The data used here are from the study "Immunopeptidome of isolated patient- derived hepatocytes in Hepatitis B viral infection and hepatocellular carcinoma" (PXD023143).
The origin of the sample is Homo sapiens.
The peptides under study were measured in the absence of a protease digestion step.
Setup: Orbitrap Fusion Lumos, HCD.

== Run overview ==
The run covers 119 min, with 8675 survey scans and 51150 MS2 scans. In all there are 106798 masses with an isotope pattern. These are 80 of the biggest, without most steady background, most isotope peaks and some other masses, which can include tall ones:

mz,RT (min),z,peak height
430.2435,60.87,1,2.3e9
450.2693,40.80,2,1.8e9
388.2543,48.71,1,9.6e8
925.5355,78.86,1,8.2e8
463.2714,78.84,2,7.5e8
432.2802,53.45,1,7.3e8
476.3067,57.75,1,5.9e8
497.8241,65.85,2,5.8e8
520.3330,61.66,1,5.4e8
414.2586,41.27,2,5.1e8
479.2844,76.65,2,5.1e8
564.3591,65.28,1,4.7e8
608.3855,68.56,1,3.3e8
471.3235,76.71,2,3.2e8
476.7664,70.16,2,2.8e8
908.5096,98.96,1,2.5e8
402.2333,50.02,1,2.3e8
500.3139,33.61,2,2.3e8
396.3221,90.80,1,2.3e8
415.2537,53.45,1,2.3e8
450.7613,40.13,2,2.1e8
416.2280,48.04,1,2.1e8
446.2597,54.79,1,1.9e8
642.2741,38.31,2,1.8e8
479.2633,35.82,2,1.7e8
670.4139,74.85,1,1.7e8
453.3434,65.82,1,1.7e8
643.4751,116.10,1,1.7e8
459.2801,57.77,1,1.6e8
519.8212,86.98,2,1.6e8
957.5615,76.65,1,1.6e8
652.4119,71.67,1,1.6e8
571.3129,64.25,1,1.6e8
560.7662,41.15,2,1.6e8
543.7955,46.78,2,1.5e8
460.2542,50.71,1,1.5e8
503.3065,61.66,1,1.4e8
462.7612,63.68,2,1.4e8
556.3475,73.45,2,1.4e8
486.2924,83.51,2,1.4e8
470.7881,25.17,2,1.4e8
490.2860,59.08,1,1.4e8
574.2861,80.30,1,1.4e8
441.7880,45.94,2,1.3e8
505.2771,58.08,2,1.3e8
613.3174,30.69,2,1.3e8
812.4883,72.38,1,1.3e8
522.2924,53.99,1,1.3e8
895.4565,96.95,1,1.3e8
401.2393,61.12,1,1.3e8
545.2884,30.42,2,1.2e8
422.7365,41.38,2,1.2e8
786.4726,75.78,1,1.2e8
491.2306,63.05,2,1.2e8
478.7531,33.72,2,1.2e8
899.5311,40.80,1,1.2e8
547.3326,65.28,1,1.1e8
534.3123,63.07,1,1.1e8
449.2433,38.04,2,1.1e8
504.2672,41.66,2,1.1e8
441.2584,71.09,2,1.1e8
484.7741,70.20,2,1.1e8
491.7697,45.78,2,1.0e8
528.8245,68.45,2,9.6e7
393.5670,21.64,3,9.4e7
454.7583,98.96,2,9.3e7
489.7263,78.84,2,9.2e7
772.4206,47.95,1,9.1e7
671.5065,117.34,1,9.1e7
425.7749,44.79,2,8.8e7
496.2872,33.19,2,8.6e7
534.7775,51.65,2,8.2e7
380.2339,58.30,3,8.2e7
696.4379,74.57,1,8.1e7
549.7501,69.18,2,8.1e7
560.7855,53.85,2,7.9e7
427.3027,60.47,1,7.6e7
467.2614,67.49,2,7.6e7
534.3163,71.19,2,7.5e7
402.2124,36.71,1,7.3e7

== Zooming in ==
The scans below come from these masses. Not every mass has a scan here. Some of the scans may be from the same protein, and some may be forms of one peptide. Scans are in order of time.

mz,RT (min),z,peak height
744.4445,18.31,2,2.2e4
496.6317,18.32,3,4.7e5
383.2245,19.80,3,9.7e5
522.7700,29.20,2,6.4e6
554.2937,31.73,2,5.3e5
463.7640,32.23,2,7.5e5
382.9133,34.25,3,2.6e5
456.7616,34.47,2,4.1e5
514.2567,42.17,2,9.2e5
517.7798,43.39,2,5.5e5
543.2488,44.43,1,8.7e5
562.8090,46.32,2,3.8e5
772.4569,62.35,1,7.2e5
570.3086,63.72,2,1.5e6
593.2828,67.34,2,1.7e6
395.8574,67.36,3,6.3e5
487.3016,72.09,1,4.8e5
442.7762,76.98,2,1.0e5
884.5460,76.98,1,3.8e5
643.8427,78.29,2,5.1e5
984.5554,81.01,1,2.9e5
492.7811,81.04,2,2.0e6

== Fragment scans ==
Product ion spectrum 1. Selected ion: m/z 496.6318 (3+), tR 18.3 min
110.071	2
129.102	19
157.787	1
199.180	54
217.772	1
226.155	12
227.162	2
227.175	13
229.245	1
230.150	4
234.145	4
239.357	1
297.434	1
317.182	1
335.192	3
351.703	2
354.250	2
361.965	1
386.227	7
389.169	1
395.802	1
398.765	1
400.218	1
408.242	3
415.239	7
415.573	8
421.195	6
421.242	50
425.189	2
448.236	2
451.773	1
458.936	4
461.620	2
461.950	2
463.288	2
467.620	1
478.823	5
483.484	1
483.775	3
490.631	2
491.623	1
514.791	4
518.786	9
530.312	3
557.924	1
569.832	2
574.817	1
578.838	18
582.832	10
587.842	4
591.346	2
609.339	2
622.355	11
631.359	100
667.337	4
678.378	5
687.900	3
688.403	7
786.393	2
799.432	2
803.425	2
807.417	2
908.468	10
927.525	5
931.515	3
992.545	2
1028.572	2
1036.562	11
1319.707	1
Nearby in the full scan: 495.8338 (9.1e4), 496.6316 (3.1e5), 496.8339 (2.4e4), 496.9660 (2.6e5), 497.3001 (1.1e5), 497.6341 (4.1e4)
Leading candidate: LLPKKTESQKTKS, probability 99%
Protein: Histone H2A.J (H2AJ, Q9BTM1)
Peak assignments: 234.145 y2, 335.192 y3, 463.288 y4, 591.346 y5, 678.378 y6, 807.417 y7, 908.468 y8, 1036.562 y9, 518.786 y9++, 582.832 y10++, 631.359 y11++, 421.242 y11+++, 687.900 y12++, 458.936 y12+++, 227.175 b2, 317.182 y3-H2O, 622.355 y11-H2O++, 199.180 a2, 490.631 precursor-H2O+++, 226.155 internal-PK, 230.150 internal-KT, 354.250 internal-PKK

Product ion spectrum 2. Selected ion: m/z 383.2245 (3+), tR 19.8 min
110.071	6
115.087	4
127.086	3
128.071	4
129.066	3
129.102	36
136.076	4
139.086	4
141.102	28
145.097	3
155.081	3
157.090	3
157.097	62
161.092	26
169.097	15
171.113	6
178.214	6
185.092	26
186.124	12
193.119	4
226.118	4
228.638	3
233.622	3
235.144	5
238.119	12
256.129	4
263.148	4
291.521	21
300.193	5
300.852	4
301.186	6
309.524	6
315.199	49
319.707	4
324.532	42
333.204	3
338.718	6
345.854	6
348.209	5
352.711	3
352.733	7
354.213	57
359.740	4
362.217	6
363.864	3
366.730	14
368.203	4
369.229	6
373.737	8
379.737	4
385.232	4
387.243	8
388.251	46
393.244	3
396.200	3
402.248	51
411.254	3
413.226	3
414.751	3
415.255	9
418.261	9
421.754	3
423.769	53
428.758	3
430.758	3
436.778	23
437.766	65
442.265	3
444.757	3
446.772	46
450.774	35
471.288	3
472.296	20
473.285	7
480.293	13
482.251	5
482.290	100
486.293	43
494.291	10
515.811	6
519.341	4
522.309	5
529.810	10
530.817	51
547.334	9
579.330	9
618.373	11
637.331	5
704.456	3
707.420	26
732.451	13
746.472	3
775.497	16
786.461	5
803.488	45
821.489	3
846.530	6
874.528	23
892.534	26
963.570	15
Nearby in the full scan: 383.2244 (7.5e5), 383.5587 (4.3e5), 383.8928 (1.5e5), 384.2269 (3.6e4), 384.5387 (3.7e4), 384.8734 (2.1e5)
Leading candidate: SPAGKKRYVAA, probability 99%
Protein: Phosphoenolpyruvate carboxykinase [GTP], mitochondrial (PCK2, Q16822)
Peak assignments: 161.092 y2, 579.330 y5, 707.420 y6, 354.213 y6++, 418.261 y7++, 892.534 y8, 446.772 y8++, 963.570 y9, 482.290 y9++, 530.817 y10++, 185.092 b2, 256.129 b3, 444.757 b8++, 494.291 b9++, 529.810 b10++, 522.309 y10-NH3++, 238.119 b3-H2O, 157.097 a2, 226.118 internal-PAG, 547.334 internal-KRYV, 136.076 imm. Y

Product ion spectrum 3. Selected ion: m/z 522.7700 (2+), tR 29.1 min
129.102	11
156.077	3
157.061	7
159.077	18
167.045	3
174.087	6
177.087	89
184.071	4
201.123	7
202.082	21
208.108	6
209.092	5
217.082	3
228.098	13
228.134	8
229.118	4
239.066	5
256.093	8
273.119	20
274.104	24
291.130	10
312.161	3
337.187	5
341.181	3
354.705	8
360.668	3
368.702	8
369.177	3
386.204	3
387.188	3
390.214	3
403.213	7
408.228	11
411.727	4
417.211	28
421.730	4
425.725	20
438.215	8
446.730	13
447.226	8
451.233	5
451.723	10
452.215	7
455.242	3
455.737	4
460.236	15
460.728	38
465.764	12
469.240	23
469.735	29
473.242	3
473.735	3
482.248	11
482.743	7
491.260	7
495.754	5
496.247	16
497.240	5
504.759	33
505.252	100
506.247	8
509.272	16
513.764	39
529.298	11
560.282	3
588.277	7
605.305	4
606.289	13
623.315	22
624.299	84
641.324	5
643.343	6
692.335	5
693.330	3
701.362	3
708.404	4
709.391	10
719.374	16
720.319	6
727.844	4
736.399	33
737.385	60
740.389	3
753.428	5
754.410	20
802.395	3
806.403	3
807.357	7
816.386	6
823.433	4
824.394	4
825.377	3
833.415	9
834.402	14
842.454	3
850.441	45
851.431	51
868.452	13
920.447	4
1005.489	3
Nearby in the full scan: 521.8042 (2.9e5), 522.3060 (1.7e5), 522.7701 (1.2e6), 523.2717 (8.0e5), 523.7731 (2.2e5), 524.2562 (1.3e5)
Leading candidate: QPKATDLNSA, probability 90%
Protein: LIM and senescent cell antigen-like-containing domain protein 2 (LIMS2, Q7Z4I7)
Peak assignments: 177.087 y2, 291.130 y3, 641.324 b6, 754.410 b7, 868.452 b8, 159.077 y2-H2O, 273.119 y3-H2O, 274.104 y3-NH3, 386.204 y4-H2O, 387.188 y4-NH3, 802.395 y8-NH3, 208.108 b2-H2O, 209.092 b2-NH3, 337.187 b3-NH3, 408.228 b4-NH3, 509.272 b5-NH3, 623.315 b6-H2O, 624.299 b6-NH3, 312.161 b6-H2O++, 736.399 b7-H2O, 737.385 b7-NH3, 368.702 b7-H2O++, 850.441 b8-H2O, 851.431 b8-NH3, 425.725 b8-H2O++, 469.240 b9-H2O++, 469.735 b9-NH3++, 513.764 precursor-H2O++, 174.087 internal-NS-CO, 184.071 internal-NS-H2O, 201.123 internal-DL-CO, 202.082 internal-NS, 217.082 internal-TD, 228.134 internal-LN, 229.118 internal-DL

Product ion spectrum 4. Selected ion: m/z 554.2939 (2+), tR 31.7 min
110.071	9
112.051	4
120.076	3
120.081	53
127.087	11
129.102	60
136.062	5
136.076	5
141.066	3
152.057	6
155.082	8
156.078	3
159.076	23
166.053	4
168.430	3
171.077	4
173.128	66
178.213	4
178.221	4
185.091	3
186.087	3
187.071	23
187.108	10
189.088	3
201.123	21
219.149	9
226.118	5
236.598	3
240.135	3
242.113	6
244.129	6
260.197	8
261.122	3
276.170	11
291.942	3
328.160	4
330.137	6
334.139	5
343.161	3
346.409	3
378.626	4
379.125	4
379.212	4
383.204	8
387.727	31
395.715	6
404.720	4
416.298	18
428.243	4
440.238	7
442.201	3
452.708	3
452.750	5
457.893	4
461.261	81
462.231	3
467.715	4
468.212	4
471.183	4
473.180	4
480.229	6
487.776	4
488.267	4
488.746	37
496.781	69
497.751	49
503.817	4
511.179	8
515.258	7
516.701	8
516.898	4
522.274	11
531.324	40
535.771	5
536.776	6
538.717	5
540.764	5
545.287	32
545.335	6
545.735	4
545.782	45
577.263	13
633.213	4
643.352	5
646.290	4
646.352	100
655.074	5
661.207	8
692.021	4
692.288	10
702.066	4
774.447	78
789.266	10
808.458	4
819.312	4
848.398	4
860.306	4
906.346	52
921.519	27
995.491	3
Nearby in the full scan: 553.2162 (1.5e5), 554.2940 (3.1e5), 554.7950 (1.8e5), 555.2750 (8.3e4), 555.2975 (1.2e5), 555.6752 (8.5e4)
Leading candidate: DAFKDDRKI, probability 99%
Protein: Protein disulfide-isomerase A5 (PDIA5, Q14554)
Peak assignments: 260.197 y2, 416.298 y3, 531.324 y4, 646.352 y5, 774.447 y6, 387.727 y6++, 921.519 y7, 461.261 y7++, 496.781 y8++, 187.071 b2, 334.139 b3, 462.231 b4, 577.263 b5, 692.288 b6, 848.398 b7, 488.746 b8++, 379.212 y6-NH3++, 452.750 y7-NH3++, 487.776 y8-H2O++, 488.267 y8-NH3++, 480.229 b8-NH3++, 159.076 a2, 545.287 precursor-H2O++, 545.782 precursor-NH3++, 244.129 internal-KD, 276.170 internal-FK, 515.258 internal-KDDR, 120.081 imm. F

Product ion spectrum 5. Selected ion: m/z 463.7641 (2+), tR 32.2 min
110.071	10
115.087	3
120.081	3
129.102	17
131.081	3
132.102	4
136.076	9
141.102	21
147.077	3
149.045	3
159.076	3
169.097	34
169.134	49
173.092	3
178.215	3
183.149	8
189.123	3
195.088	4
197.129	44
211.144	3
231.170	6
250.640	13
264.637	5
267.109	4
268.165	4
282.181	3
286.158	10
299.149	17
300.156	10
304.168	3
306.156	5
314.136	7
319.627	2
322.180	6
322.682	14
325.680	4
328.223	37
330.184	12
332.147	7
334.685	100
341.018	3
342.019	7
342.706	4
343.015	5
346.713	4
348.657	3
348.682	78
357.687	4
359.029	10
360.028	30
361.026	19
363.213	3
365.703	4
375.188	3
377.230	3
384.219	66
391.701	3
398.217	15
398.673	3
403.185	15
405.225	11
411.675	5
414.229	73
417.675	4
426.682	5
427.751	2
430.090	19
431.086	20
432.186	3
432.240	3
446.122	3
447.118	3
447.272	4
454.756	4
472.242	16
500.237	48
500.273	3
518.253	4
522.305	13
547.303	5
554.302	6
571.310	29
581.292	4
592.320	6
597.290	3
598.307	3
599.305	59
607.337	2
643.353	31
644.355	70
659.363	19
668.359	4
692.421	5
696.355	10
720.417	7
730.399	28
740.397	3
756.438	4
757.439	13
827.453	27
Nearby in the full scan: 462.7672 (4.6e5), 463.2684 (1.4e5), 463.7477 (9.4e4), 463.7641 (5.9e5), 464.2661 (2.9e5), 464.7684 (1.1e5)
Leading candidate: VPAHGHPVI, probability 99%
Protein: Something about silencing protein 10 (UTP3, Q9NQZ2)
Peak assignments: 132.102 y1, 231.170 y2, 328.223 y3, 522.305 y5, 659.363 y6, 330.184 y6++, 730.399 y7, 365.703 y7++, 827.453 y8, 414.229 y8++, 197.129 b2, 268.165 b3, 405.225 b4, 599.305 b6, 300.156 b6++, 696.355 b7, 348.682 b7++, 398.217 b8++, 447.272 y4-H2O, 581.292 b6-H2O, 169.134 a2, 377.230 a4, 571.310 a6, 668.359 a7, 454.756 precursor-H2O++, 306.156 internal-PAH, 332.147 internal-HGH, 403.185 internal-AHGH, 500.237 internal-PAHGH, 597.290 internal-PAHGHP, 110.071 imm. H

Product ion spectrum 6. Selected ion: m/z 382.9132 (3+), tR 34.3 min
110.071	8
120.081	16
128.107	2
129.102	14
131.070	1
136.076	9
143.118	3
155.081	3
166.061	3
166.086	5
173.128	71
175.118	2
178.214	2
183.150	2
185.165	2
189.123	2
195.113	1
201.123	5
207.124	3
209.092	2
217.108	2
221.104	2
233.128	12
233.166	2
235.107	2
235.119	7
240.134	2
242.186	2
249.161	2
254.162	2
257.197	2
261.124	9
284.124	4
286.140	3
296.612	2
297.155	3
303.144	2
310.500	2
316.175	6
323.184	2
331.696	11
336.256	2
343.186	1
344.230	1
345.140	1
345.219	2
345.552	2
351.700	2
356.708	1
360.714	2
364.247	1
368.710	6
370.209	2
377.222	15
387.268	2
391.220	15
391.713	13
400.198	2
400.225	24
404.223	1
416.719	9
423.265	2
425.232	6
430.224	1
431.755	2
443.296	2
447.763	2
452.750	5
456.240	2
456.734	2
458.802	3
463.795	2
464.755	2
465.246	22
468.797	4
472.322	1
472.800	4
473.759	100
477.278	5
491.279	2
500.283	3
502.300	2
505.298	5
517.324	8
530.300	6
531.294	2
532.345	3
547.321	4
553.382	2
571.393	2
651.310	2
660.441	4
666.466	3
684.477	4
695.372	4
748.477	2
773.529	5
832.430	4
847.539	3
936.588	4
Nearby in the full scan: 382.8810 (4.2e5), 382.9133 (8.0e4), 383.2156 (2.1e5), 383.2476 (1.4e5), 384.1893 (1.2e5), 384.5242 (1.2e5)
Leading candidate: IPYLKKSKVA, probability 90%
Protein: Hydroxysteroid dehydrogenase-like protein 2 (HSDL2, Q6YN16)
Peak assignments: 189.123 y2, 532.345 y5, 660.441 y6, 773.529 y7, 387.268 y7++, 936.588 y8, 468.797 y8++, 517.324 y9++, 345.219 y9+++, 183.150 a2, 136.076 imm. Y, 345.552 y9+++ iso1

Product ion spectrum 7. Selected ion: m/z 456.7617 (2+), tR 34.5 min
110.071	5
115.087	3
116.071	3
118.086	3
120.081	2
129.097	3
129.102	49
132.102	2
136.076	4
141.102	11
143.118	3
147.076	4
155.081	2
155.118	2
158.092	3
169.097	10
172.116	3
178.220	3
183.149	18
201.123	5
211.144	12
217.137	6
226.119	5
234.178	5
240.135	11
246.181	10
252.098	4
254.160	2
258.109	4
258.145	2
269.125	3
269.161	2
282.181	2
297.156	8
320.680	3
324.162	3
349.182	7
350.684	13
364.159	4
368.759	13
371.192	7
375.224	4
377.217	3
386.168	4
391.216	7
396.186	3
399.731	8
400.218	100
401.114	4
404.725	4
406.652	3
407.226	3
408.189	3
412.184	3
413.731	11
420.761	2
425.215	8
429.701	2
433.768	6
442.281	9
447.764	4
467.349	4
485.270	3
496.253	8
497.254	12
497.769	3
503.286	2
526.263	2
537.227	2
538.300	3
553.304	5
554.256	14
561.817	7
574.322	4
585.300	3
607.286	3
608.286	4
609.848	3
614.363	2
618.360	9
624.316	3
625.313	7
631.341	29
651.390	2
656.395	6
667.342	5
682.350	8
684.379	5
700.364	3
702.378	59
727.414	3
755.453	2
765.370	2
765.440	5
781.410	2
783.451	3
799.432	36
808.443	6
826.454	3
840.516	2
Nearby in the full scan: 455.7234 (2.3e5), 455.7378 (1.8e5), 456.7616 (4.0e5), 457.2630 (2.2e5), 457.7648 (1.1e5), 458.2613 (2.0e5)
Leading candidate: LPAGAQEKV, probability 99%
Protein: Perilipin-5 (PLIN5, Q00G26)
Peak assignments: 118.086 y1, 246.181 y2, 375.224 y3, 503.286 y4, 574.322 y5, 631.341 y6, 702.378 y7, 799.432 y8, 400.218 y8++, 211.144 b2, 282.181 b3, 538.300 b6, 667.342 b7, 485.270 y4-H2O, 391.216 y8-H2O++, 183.149 a2, 141.102 internal-PA-CO, 169.097 internal-PA, 226.119 internal-PAG, 240.135 internal-EK-H2O, 258.109 internal-QE, 258.145 internal-EK, 297.156 internal-PAGA, 386.168 internal-GAQE, 425.215 internal-PAGAQ, 554.256 internal-PAGAQE

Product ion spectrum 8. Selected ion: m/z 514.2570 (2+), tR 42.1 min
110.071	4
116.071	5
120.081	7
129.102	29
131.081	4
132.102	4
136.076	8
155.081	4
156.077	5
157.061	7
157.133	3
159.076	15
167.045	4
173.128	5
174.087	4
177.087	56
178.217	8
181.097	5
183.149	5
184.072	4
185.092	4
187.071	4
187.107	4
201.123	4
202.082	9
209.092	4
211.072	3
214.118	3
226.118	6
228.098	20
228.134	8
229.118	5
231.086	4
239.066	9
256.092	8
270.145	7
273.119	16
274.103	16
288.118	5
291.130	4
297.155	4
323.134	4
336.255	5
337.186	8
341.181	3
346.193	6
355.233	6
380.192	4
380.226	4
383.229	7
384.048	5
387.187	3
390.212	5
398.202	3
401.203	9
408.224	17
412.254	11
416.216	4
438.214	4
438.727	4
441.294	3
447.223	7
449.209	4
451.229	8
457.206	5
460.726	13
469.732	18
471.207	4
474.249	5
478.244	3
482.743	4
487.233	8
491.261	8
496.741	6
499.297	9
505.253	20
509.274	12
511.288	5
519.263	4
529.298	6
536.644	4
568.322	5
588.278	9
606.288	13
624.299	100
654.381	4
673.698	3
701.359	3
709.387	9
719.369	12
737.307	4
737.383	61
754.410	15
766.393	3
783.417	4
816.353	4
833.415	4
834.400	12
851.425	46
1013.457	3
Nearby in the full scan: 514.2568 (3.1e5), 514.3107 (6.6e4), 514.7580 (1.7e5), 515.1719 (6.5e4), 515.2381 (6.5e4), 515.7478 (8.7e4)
Compared with scan 3, the neutral mass is about 17.03 Da lighter. Shared peaks include that scan's y2 and y3. Shifted by that mass: scan 3's b6 to 624.299, b7 to 737.383, b8 to 851.425.
Leading candidate: [Gln->pyro-Glu]-QPKATDLNSA, probability 99%
Protein: LIM and senescent cell antigen-like-containing domain protein 2 (LIMS2, Q7Z4I7)
Peak assignments: 177.087 y2, 291.130 y3, 209.092 b2, 337.186 b3, 408.224 b4, 509.274 b5, 624.299 b6, 737.383 b7, 851.425 b8, 469.732 b9++, 159.076 y2-H2O, 273.119 y3-H2O, 274.103 y3-NH3, 387.187 y4-NH3, 390.212 b4-H2O, 491.261 b5-H2O, 606.288 b6-H2O, 719.369 b7-H2O, 833.415 b8-H2O, 834.400 b8-NH3, 460.726 b9-H2O++, 181.097 a2, 709.387 a7, 505.253 precursor-H2O++, 174.087 internal-NS-CO, 184.072 internal-NS-H2O, 201.123 internal-DL-CO, 202.082 internal-NS, 228.134 internal-LN, 229.118 internal-DL, 288.118 internal-ATD, 401.203 internal-ATDL, 416.216 internal-KATD

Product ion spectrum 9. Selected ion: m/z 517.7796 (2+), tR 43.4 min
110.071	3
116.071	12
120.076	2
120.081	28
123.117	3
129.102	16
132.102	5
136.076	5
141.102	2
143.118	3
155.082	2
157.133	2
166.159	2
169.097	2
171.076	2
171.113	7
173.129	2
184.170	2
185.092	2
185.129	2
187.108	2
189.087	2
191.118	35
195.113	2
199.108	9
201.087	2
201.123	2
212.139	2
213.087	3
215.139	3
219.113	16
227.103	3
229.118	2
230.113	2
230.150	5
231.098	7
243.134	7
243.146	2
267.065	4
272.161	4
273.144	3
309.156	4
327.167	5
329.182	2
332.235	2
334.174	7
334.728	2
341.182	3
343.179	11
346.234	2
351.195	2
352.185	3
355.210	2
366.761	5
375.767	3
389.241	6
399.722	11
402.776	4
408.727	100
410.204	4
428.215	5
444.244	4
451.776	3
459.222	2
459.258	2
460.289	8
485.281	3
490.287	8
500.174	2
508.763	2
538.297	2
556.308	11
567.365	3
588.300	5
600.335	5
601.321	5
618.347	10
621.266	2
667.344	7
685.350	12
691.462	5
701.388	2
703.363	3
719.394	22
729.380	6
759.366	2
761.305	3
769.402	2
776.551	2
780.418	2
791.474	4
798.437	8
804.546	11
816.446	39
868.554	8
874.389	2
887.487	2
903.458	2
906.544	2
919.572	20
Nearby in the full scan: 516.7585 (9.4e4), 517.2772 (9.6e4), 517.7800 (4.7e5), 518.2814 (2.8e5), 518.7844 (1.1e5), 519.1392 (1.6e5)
Leading candidate: FAPTQTKEL, probability 99%
Protein: Band 4.1-like protein 2 (EPB41L2, O43491)
Peak assignments: 132.102 y1, 389.241 y3, 490.287 y4, 618.347 y5, 719.394 y6, 816.446 y7, 408.727 y7++, 887.487 y8, 444.244 y8++, 219.113 b2, 903.458 b8, 243.134 y2-H2O, 600.335 y5-H2O, 601.321 y5-NH3, 701.388 y6-H2O, 351.195 y6-H2O++, 798.437 y7-H2O, 399.722 y7-H2O++, 191.118 a2, 141.102 internal-AP-CO, 169.097 internal-AP, 171.113 internal-PT-CO, 199.108 internal-PT, 212.139 internal-TK-H2O, 230.113 internal-TQ, 230.150 internal-TK, 309.156 internal-PTQ-H2O, 327.167 internal-PTQ, 428.215 internal-PTQT, 459.258 internal-TQTK, 556.308 internal-PTQTK, 685.350 internal-PTQTKE, 120.081 imm. F

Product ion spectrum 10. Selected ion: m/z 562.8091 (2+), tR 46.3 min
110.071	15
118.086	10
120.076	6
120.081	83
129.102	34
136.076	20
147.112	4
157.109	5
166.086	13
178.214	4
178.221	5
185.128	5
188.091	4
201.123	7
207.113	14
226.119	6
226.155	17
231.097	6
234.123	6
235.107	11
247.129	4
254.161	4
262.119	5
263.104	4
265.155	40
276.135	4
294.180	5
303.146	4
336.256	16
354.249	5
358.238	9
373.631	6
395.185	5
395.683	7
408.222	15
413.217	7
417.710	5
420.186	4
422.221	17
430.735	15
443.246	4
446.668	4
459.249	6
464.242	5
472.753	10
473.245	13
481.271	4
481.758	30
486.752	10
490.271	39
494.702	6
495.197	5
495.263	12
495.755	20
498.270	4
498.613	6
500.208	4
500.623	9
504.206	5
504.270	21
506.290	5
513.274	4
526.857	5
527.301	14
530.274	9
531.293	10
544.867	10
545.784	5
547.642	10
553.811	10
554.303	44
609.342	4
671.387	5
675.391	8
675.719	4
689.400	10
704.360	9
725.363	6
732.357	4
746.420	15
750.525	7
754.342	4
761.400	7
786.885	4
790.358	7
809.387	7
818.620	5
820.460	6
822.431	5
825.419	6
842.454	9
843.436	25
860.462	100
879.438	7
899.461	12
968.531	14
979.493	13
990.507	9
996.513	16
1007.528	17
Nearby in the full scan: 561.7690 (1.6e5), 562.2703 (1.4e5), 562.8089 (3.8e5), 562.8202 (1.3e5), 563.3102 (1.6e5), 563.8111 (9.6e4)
Leading candidate: KPKSFTGNFV, probability 99%
Protein: Hydroxysteroid dehydrogenase-like protein 2 (HSDL2, Q6YN16)
Peak assignments: 118.086 y1, 265.155 y2, 899.461 y8, 996.513 y9, 226.155 b2, 354.249 b3, 689.400 b6, 746.420 b7, 860.462 b8, 430.735 b8++, 1007.528 b9, 504.270 b9++, 754.342 y7-NH3, 979.493 y9-NH3, 671.387 b6-H2O, 842.454 b8-H2O, 843.436 b8-NH3, 422.221 b8-NH3++, 990.507 b9-NH3, 495.263 b9-H2O++, 495.755 b9-NH3++, 207.113 internal-SF-CO, 234.123 internal-NF-CO, 235.107 internal-SF, 262.119 internal-NF, 420.186 internal-FTGN, 120.081 imm. F

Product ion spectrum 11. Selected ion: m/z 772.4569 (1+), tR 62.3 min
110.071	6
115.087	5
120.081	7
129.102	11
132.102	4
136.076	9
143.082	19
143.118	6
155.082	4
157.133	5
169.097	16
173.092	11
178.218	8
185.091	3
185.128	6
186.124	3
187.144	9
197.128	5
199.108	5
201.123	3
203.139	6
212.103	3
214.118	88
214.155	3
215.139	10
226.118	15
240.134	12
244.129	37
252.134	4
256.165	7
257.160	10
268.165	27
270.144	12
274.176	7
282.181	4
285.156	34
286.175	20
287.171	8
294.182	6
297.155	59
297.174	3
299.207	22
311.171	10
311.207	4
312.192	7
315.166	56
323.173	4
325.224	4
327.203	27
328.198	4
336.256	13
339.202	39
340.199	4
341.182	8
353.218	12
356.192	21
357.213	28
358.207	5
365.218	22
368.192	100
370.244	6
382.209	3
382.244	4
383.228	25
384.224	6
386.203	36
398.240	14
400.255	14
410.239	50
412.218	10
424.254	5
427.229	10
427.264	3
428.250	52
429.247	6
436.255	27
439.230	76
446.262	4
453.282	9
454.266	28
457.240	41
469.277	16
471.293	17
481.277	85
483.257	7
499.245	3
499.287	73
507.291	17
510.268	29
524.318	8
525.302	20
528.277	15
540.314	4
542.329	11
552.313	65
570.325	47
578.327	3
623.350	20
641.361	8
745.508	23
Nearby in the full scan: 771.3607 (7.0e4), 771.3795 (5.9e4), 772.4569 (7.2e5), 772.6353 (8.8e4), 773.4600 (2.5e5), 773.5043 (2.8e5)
Leading candidate: ATAAIAAAI, probability 75%; alternatively AAALTAAAL, probability 10%
Peak assignments, taking the likeliest candidate: 132.102 y1, 203.139 y2, 274.176 y3, 173.092 b2, 244.129 b3, 315.166 b4, 428.250 b5, 499.287 b6, 570.325 b7, 641.361 b8, 185.128 y2-H2O, 256.165 y3-H2O, 327.203 y4-H2O, 297.155 b4-H2O, 410.239 b5-H2O, 481.277 b6-H2O, 552.313 b7-H2O, 623.350 b8-H2O, 287.171 a4, 400.255 a5, 471.293 a6, 542.329 a7, 214.118 internal-AAA, 357.213 internal-TAAI

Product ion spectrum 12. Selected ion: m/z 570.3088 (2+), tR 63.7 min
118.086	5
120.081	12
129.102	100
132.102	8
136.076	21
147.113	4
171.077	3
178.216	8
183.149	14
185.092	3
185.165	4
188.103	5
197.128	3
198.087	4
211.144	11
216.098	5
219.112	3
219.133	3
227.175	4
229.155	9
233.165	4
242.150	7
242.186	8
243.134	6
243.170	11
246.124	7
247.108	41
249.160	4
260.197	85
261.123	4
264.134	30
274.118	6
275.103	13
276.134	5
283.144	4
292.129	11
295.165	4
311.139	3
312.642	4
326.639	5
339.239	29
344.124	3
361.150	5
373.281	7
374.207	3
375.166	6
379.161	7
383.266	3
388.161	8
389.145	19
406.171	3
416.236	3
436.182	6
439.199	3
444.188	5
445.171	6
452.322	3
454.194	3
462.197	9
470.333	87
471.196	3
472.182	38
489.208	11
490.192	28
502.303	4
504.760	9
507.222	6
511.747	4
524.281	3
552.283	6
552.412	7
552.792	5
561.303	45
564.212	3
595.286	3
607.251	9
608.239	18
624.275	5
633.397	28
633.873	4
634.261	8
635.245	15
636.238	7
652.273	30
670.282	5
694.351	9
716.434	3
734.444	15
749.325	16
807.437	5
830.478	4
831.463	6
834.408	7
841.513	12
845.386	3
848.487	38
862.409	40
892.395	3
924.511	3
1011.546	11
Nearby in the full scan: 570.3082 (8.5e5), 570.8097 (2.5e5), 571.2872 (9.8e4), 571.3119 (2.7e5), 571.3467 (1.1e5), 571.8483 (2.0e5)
Leading candidate: QYNTYPIKL, probability 99%
Protein: Protein transport protein Sec61 subunit alpha isoform 1 (SEC61A1, P61619)
Peak assignments: 132.102 y1, 260.197 y2, 373.281 y3, 470.333 y4, 633.397 y5, 734.444 y6, 848.487 y7, 1011.546 y8, 292.129 b2, 406.171 b3, 507.222 b4, 670.282 b5, 504.760 b8++, 242.186 y2-H2O, 243.170 y2-NH3, 452.322 y4-H2O, 716.434 y6-H2O, 830.478 y7-H2O, 831.463 y7-NH3, 416.236 y7-NH3++, 274.118 b2-H2O, 275.103 b2-NH3, 388.161 b3-H2O, 389.145 b3-NH3, 489.208 b4-H2O, 490.192 b4-NH3, 652.273 b5-H2O, 749.325 b6-H2O, 862.409 b7-H2O, 264.134 a2, 561.303 precursor-H2O++, 183.149 internal-PI-CO, 188.103 internal-NT-CO, 198.087 internal-NT-H2O, 211.144 internal-PI, 216.098 internal-NT, 261.123 internal-YP, 339.239 internal-PIK, 361.150 internal-YNT-H2O, 374.207 internal-YPI, 379.161 internal-YNT, 502.303 internal-YPIK, 136.076 imm. Y

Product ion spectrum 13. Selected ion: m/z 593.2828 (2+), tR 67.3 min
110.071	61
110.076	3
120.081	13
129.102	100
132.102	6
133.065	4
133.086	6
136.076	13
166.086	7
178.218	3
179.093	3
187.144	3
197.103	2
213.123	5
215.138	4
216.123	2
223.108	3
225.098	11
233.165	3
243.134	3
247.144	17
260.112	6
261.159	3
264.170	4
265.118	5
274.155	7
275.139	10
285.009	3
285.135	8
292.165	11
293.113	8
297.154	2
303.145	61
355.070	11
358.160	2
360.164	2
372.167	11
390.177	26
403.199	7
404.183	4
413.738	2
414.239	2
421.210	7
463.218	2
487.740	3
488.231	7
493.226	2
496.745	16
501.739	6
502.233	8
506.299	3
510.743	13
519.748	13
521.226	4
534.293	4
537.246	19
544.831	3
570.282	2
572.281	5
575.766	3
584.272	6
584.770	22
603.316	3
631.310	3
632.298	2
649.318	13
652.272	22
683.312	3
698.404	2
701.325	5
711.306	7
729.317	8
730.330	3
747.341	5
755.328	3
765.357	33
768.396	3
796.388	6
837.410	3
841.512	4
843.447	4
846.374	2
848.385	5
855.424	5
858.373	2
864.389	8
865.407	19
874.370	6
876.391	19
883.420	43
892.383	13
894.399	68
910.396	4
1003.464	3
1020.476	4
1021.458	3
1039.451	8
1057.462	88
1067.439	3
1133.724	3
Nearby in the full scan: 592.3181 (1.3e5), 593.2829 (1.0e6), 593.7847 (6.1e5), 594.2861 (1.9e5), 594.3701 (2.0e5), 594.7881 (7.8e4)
Leading candidate: KYELDFSHF, probability 99%
Protein: Toll-like receptor 2 (TLR2, O60603)
Peak assignments: 166.086 y1, 303.145 y2, 390.177 y3, 537.246 y4, 652.272 y5, 765.357 y6, 894.399 y7, 1057.462 y8, 292.165 b2, 421.210 b3, 534.293 b4, 649.318 b5, 796.388 b6, 883.420 b7, 1020.476 b8, 510.743 b8++, 285.135 y2-H2O, 372.167 y3-H2O, 747.341 y6-H2O, 876.391 y7-H2O, 1039.451 y8-H2O, 274.155 b2-H2O, 275.139 b2-NH3, 403.199 b3-H2O, 404.183 b3-NH3, 631.310 b5-H2O, 632.298 b5-NH3, 865.407 b7-H2O, 501.739 b8-H2O++, 502.233 b8-NH3++, 264.170 a2, 506.299 a4, 768.396 a6, 855.424 a7, 584.272 precursor-H2O++, 584.770 precursor-NH3++, 197.103 internal-SH-CO, 215.138 internal-EL-CO, 225.098 internal-SH, 243.134 internal-EL, 265.118 internal-YE-CO, 293.113 internal-YE, 358.160 internal-ELD, 463.218 internal-LDFS, 521.226 internal-YELD, 110.071 imm. H, 120.081 imm. F, 136.076 imm. Y

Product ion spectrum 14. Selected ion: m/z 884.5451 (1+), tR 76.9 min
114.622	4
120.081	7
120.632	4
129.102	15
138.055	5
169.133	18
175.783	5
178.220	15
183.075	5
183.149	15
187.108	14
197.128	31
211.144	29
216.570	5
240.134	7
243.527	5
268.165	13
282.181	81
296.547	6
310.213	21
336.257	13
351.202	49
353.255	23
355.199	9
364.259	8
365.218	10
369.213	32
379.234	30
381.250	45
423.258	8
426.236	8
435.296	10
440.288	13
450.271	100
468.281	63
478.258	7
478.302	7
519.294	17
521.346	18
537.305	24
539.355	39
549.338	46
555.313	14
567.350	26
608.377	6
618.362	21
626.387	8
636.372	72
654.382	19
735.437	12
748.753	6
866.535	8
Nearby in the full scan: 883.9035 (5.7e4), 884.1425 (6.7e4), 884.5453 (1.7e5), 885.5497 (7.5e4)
Leading candidate: VPLASVSVI, probability 95%
Protein: Glucose-6-phosphatase catalytic subunit 1 (G6PC1, P35575)
Peak assignments: 197.128 b2, 310.213 b3, 381.250 b4, 468.281 b5, 567.350 b6, 654.382 b7, 450.271 b5-H2O, 549.338 b6-H2O, 636.372 b7-H2O, 735.437 b8-H2O, 169.133 a2, 353.255 a4, 440.288 a5, 539.355 a6, 626.387 a7, 866.535 precursor-H2O, 183.149 internal-PL-CO, 187.108 internal-SV, 211.144 internal-PL, 282.181 internal-PLA, 369.213 internal-PLAS, 555.313 internal-PLASVS

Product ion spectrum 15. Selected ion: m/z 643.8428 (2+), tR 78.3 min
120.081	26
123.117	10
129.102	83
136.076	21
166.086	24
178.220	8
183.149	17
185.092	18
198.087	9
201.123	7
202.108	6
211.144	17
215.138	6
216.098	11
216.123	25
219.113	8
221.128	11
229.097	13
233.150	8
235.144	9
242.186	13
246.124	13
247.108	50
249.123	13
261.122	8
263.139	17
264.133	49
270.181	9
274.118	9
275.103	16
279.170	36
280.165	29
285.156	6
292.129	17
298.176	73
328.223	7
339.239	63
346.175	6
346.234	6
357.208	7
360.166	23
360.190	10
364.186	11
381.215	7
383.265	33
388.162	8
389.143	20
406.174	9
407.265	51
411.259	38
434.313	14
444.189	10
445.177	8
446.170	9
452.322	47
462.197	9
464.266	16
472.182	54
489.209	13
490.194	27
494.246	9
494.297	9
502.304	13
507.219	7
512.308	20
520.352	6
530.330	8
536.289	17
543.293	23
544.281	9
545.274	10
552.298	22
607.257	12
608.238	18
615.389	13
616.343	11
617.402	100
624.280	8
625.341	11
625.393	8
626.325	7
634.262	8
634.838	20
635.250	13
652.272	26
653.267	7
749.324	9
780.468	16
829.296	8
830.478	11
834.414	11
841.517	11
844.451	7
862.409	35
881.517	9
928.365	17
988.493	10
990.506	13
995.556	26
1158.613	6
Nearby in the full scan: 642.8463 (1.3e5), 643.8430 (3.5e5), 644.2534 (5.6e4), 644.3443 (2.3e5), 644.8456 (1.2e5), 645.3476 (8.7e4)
Against scan 12, this peptide measures about 147.07 Da heavier. Recurring here: scan 12's b2, b3 and b4. Shifted by that mass: scan 12's y1 to 279.170 (y2 here), y2 to 407.265 (y3 here), y3 to 520.352 (y4 here), y4 to 617.402 (y5 here), y5 to 780.468 (y6 here).
Leading candidate: QYNTYPIKLF, probability 99%
Protein: Protein transport protein Sec61 subunit alpha isoform 1 (SEC61A1, P61619)
Peak assignments: 166.086 y1, 279.170 y2, 407.265 y3, 520.352 y4, 617.402 y5, 780.468 y6, 881.517 y7, 995.556 y8, 1158.613 y9, 292.129 b2, 406.174 b3, 507.219 b4, 274.118 b2-H2O, 275.103 b2-NH3, 388.162 b3-H2O, 389.143 b3-NH3, 489.209 b4-H2O, 490.194 b4-NH3, 652.272 b5-H2O, 749.324 b6-H2O, 862.409 b7-H2O, 990.506 b8-H2O, 552.298 b9-H2O++, 264.133 a2, 634.838 precursor-H2O++, 339.239 internal-PIK, 452.322 internal-PIKL, 502.304 internal-YPIK, 120.081 imm. F, 136.076 imm. Y

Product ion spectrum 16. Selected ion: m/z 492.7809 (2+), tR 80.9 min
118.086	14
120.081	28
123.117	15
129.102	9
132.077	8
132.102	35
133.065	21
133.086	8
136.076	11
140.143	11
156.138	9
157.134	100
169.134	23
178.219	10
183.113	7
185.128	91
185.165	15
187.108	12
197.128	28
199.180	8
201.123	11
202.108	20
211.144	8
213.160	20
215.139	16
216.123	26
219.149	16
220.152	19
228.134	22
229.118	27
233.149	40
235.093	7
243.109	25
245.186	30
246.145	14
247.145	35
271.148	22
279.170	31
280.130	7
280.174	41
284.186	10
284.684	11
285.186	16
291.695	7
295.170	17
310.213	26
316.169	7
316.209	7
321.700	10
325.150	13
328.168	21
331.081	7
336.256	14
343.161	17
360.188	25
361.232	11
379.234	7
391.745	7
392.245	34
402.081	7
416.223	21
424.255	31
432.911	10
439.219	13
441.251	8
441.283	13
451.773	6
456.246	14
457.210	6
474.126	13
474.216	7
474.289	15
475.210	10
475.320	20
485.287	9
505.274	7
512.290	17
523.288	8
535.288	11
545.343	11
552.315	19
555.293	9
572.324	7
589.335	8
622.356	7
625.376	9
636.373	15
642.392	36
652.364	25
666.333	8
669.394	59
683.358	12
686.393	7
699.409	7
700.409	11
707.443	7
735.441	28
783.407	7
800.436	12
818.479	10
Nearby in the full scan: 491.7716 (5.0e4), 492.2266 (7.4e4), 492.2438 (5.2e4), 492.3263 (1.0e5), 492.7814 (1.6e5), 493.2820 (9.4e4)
Leading candidate: ALMPVLNQV, probability 99%
Protein: Exosome complex component MTR3 (EXOSC6, Q5RKV6)
Peak assignments: 118.086 y1, 246.145 y2, 360.188 y3, 669.394 y6, 800.436 y7, 185.128 b2, 316.169 b3, 512.290 b5, 625.376 b6, 228.134 y2-H2O, 229.118 y2-NH3, 343.161 y3-NH3, 456.246 y4-NH3, 652.364 y6-NH3, 783.407 y7-NH3, 157.134 a2, 310.213 internal-PVL, 328.168 internal-MPV, 424.255 internal-PVLN, 441.251 internal-LMPV, 552.315 internal-PVLNQ

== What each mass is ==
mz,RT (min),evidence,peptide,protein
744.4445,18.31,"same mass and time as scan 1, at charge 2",LLPKKTESQKTKS,H2AJ
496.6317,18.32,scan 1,LLPKKTESQKTKS,H2AJ
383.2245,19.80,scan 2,SPAGKKRYVAA,PCK2
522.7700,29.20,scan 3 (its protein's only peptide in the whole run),QPKATDLNSA,LIMS2 (rests on one peptide)
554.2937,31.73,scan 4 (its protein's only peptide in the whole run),DAFKDDRKI,PDIA5 (rests on one peptide)
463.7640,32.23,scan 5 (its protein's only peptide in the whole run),VPAHGHPVI,UTP3 (rests on one peptide)
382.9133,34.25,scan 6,IPYLKKSKVA,HSDL2
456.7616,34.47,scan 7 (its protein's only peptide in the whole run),LPAGAQEKV,PLIN5 (rests on one peptide)
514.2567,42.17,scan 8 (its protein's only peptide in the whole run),[Gln->pyro-Glu]-QPKATDLNSA,LIMS2 (rests on one peptide)
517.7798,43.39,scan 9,FAPTQTKEL,EPB41L2
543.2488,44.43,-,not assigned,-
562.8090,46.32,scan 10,KPKSFTGNFV,HSDL2
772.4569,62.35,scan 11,ATAAIAAAI (uncertain),-
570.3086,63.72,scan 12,QYNTYPIKL,SEC61A1
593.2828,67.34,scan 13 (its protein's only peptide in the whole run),KYELDFSHF,TLR2 (rests on one peptide)
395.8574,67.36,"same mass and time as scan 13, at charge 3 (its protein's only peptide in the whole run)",KYELDFSHF,TLR2 (rests on one peptide)
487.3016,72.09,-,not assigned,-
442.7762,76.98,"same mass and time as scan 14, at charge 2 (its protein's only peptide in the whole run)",VPLASVSVI,G6PC1 (rests on one peptide)
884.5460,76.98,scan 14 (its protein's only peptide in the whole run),VPLASVSVI,G6PC1 (rests on one peptide)
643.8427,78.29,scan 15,QYNTYPIKLF,SEC61A1
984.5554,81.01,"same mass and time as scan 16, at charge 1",ALMPVLNQV,EXOSC6
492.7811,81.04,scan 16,ALMPVLNQV,EXOSC6

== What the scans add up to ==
- Scans 6 and 10: 2 peptides of Hydroxysteroid dehydrogenase-like protein 2 (HSDL2, Q6YN16). These scans cover residues 137-146 and 234-243 of its 418 residues.
- Scans 12 and 15: 2 peptides of Protein transport protein Sec61 subunit alpha isoform 1 (SEC61A1, P61619). These scans cover residues 275-284 of its 476 residues.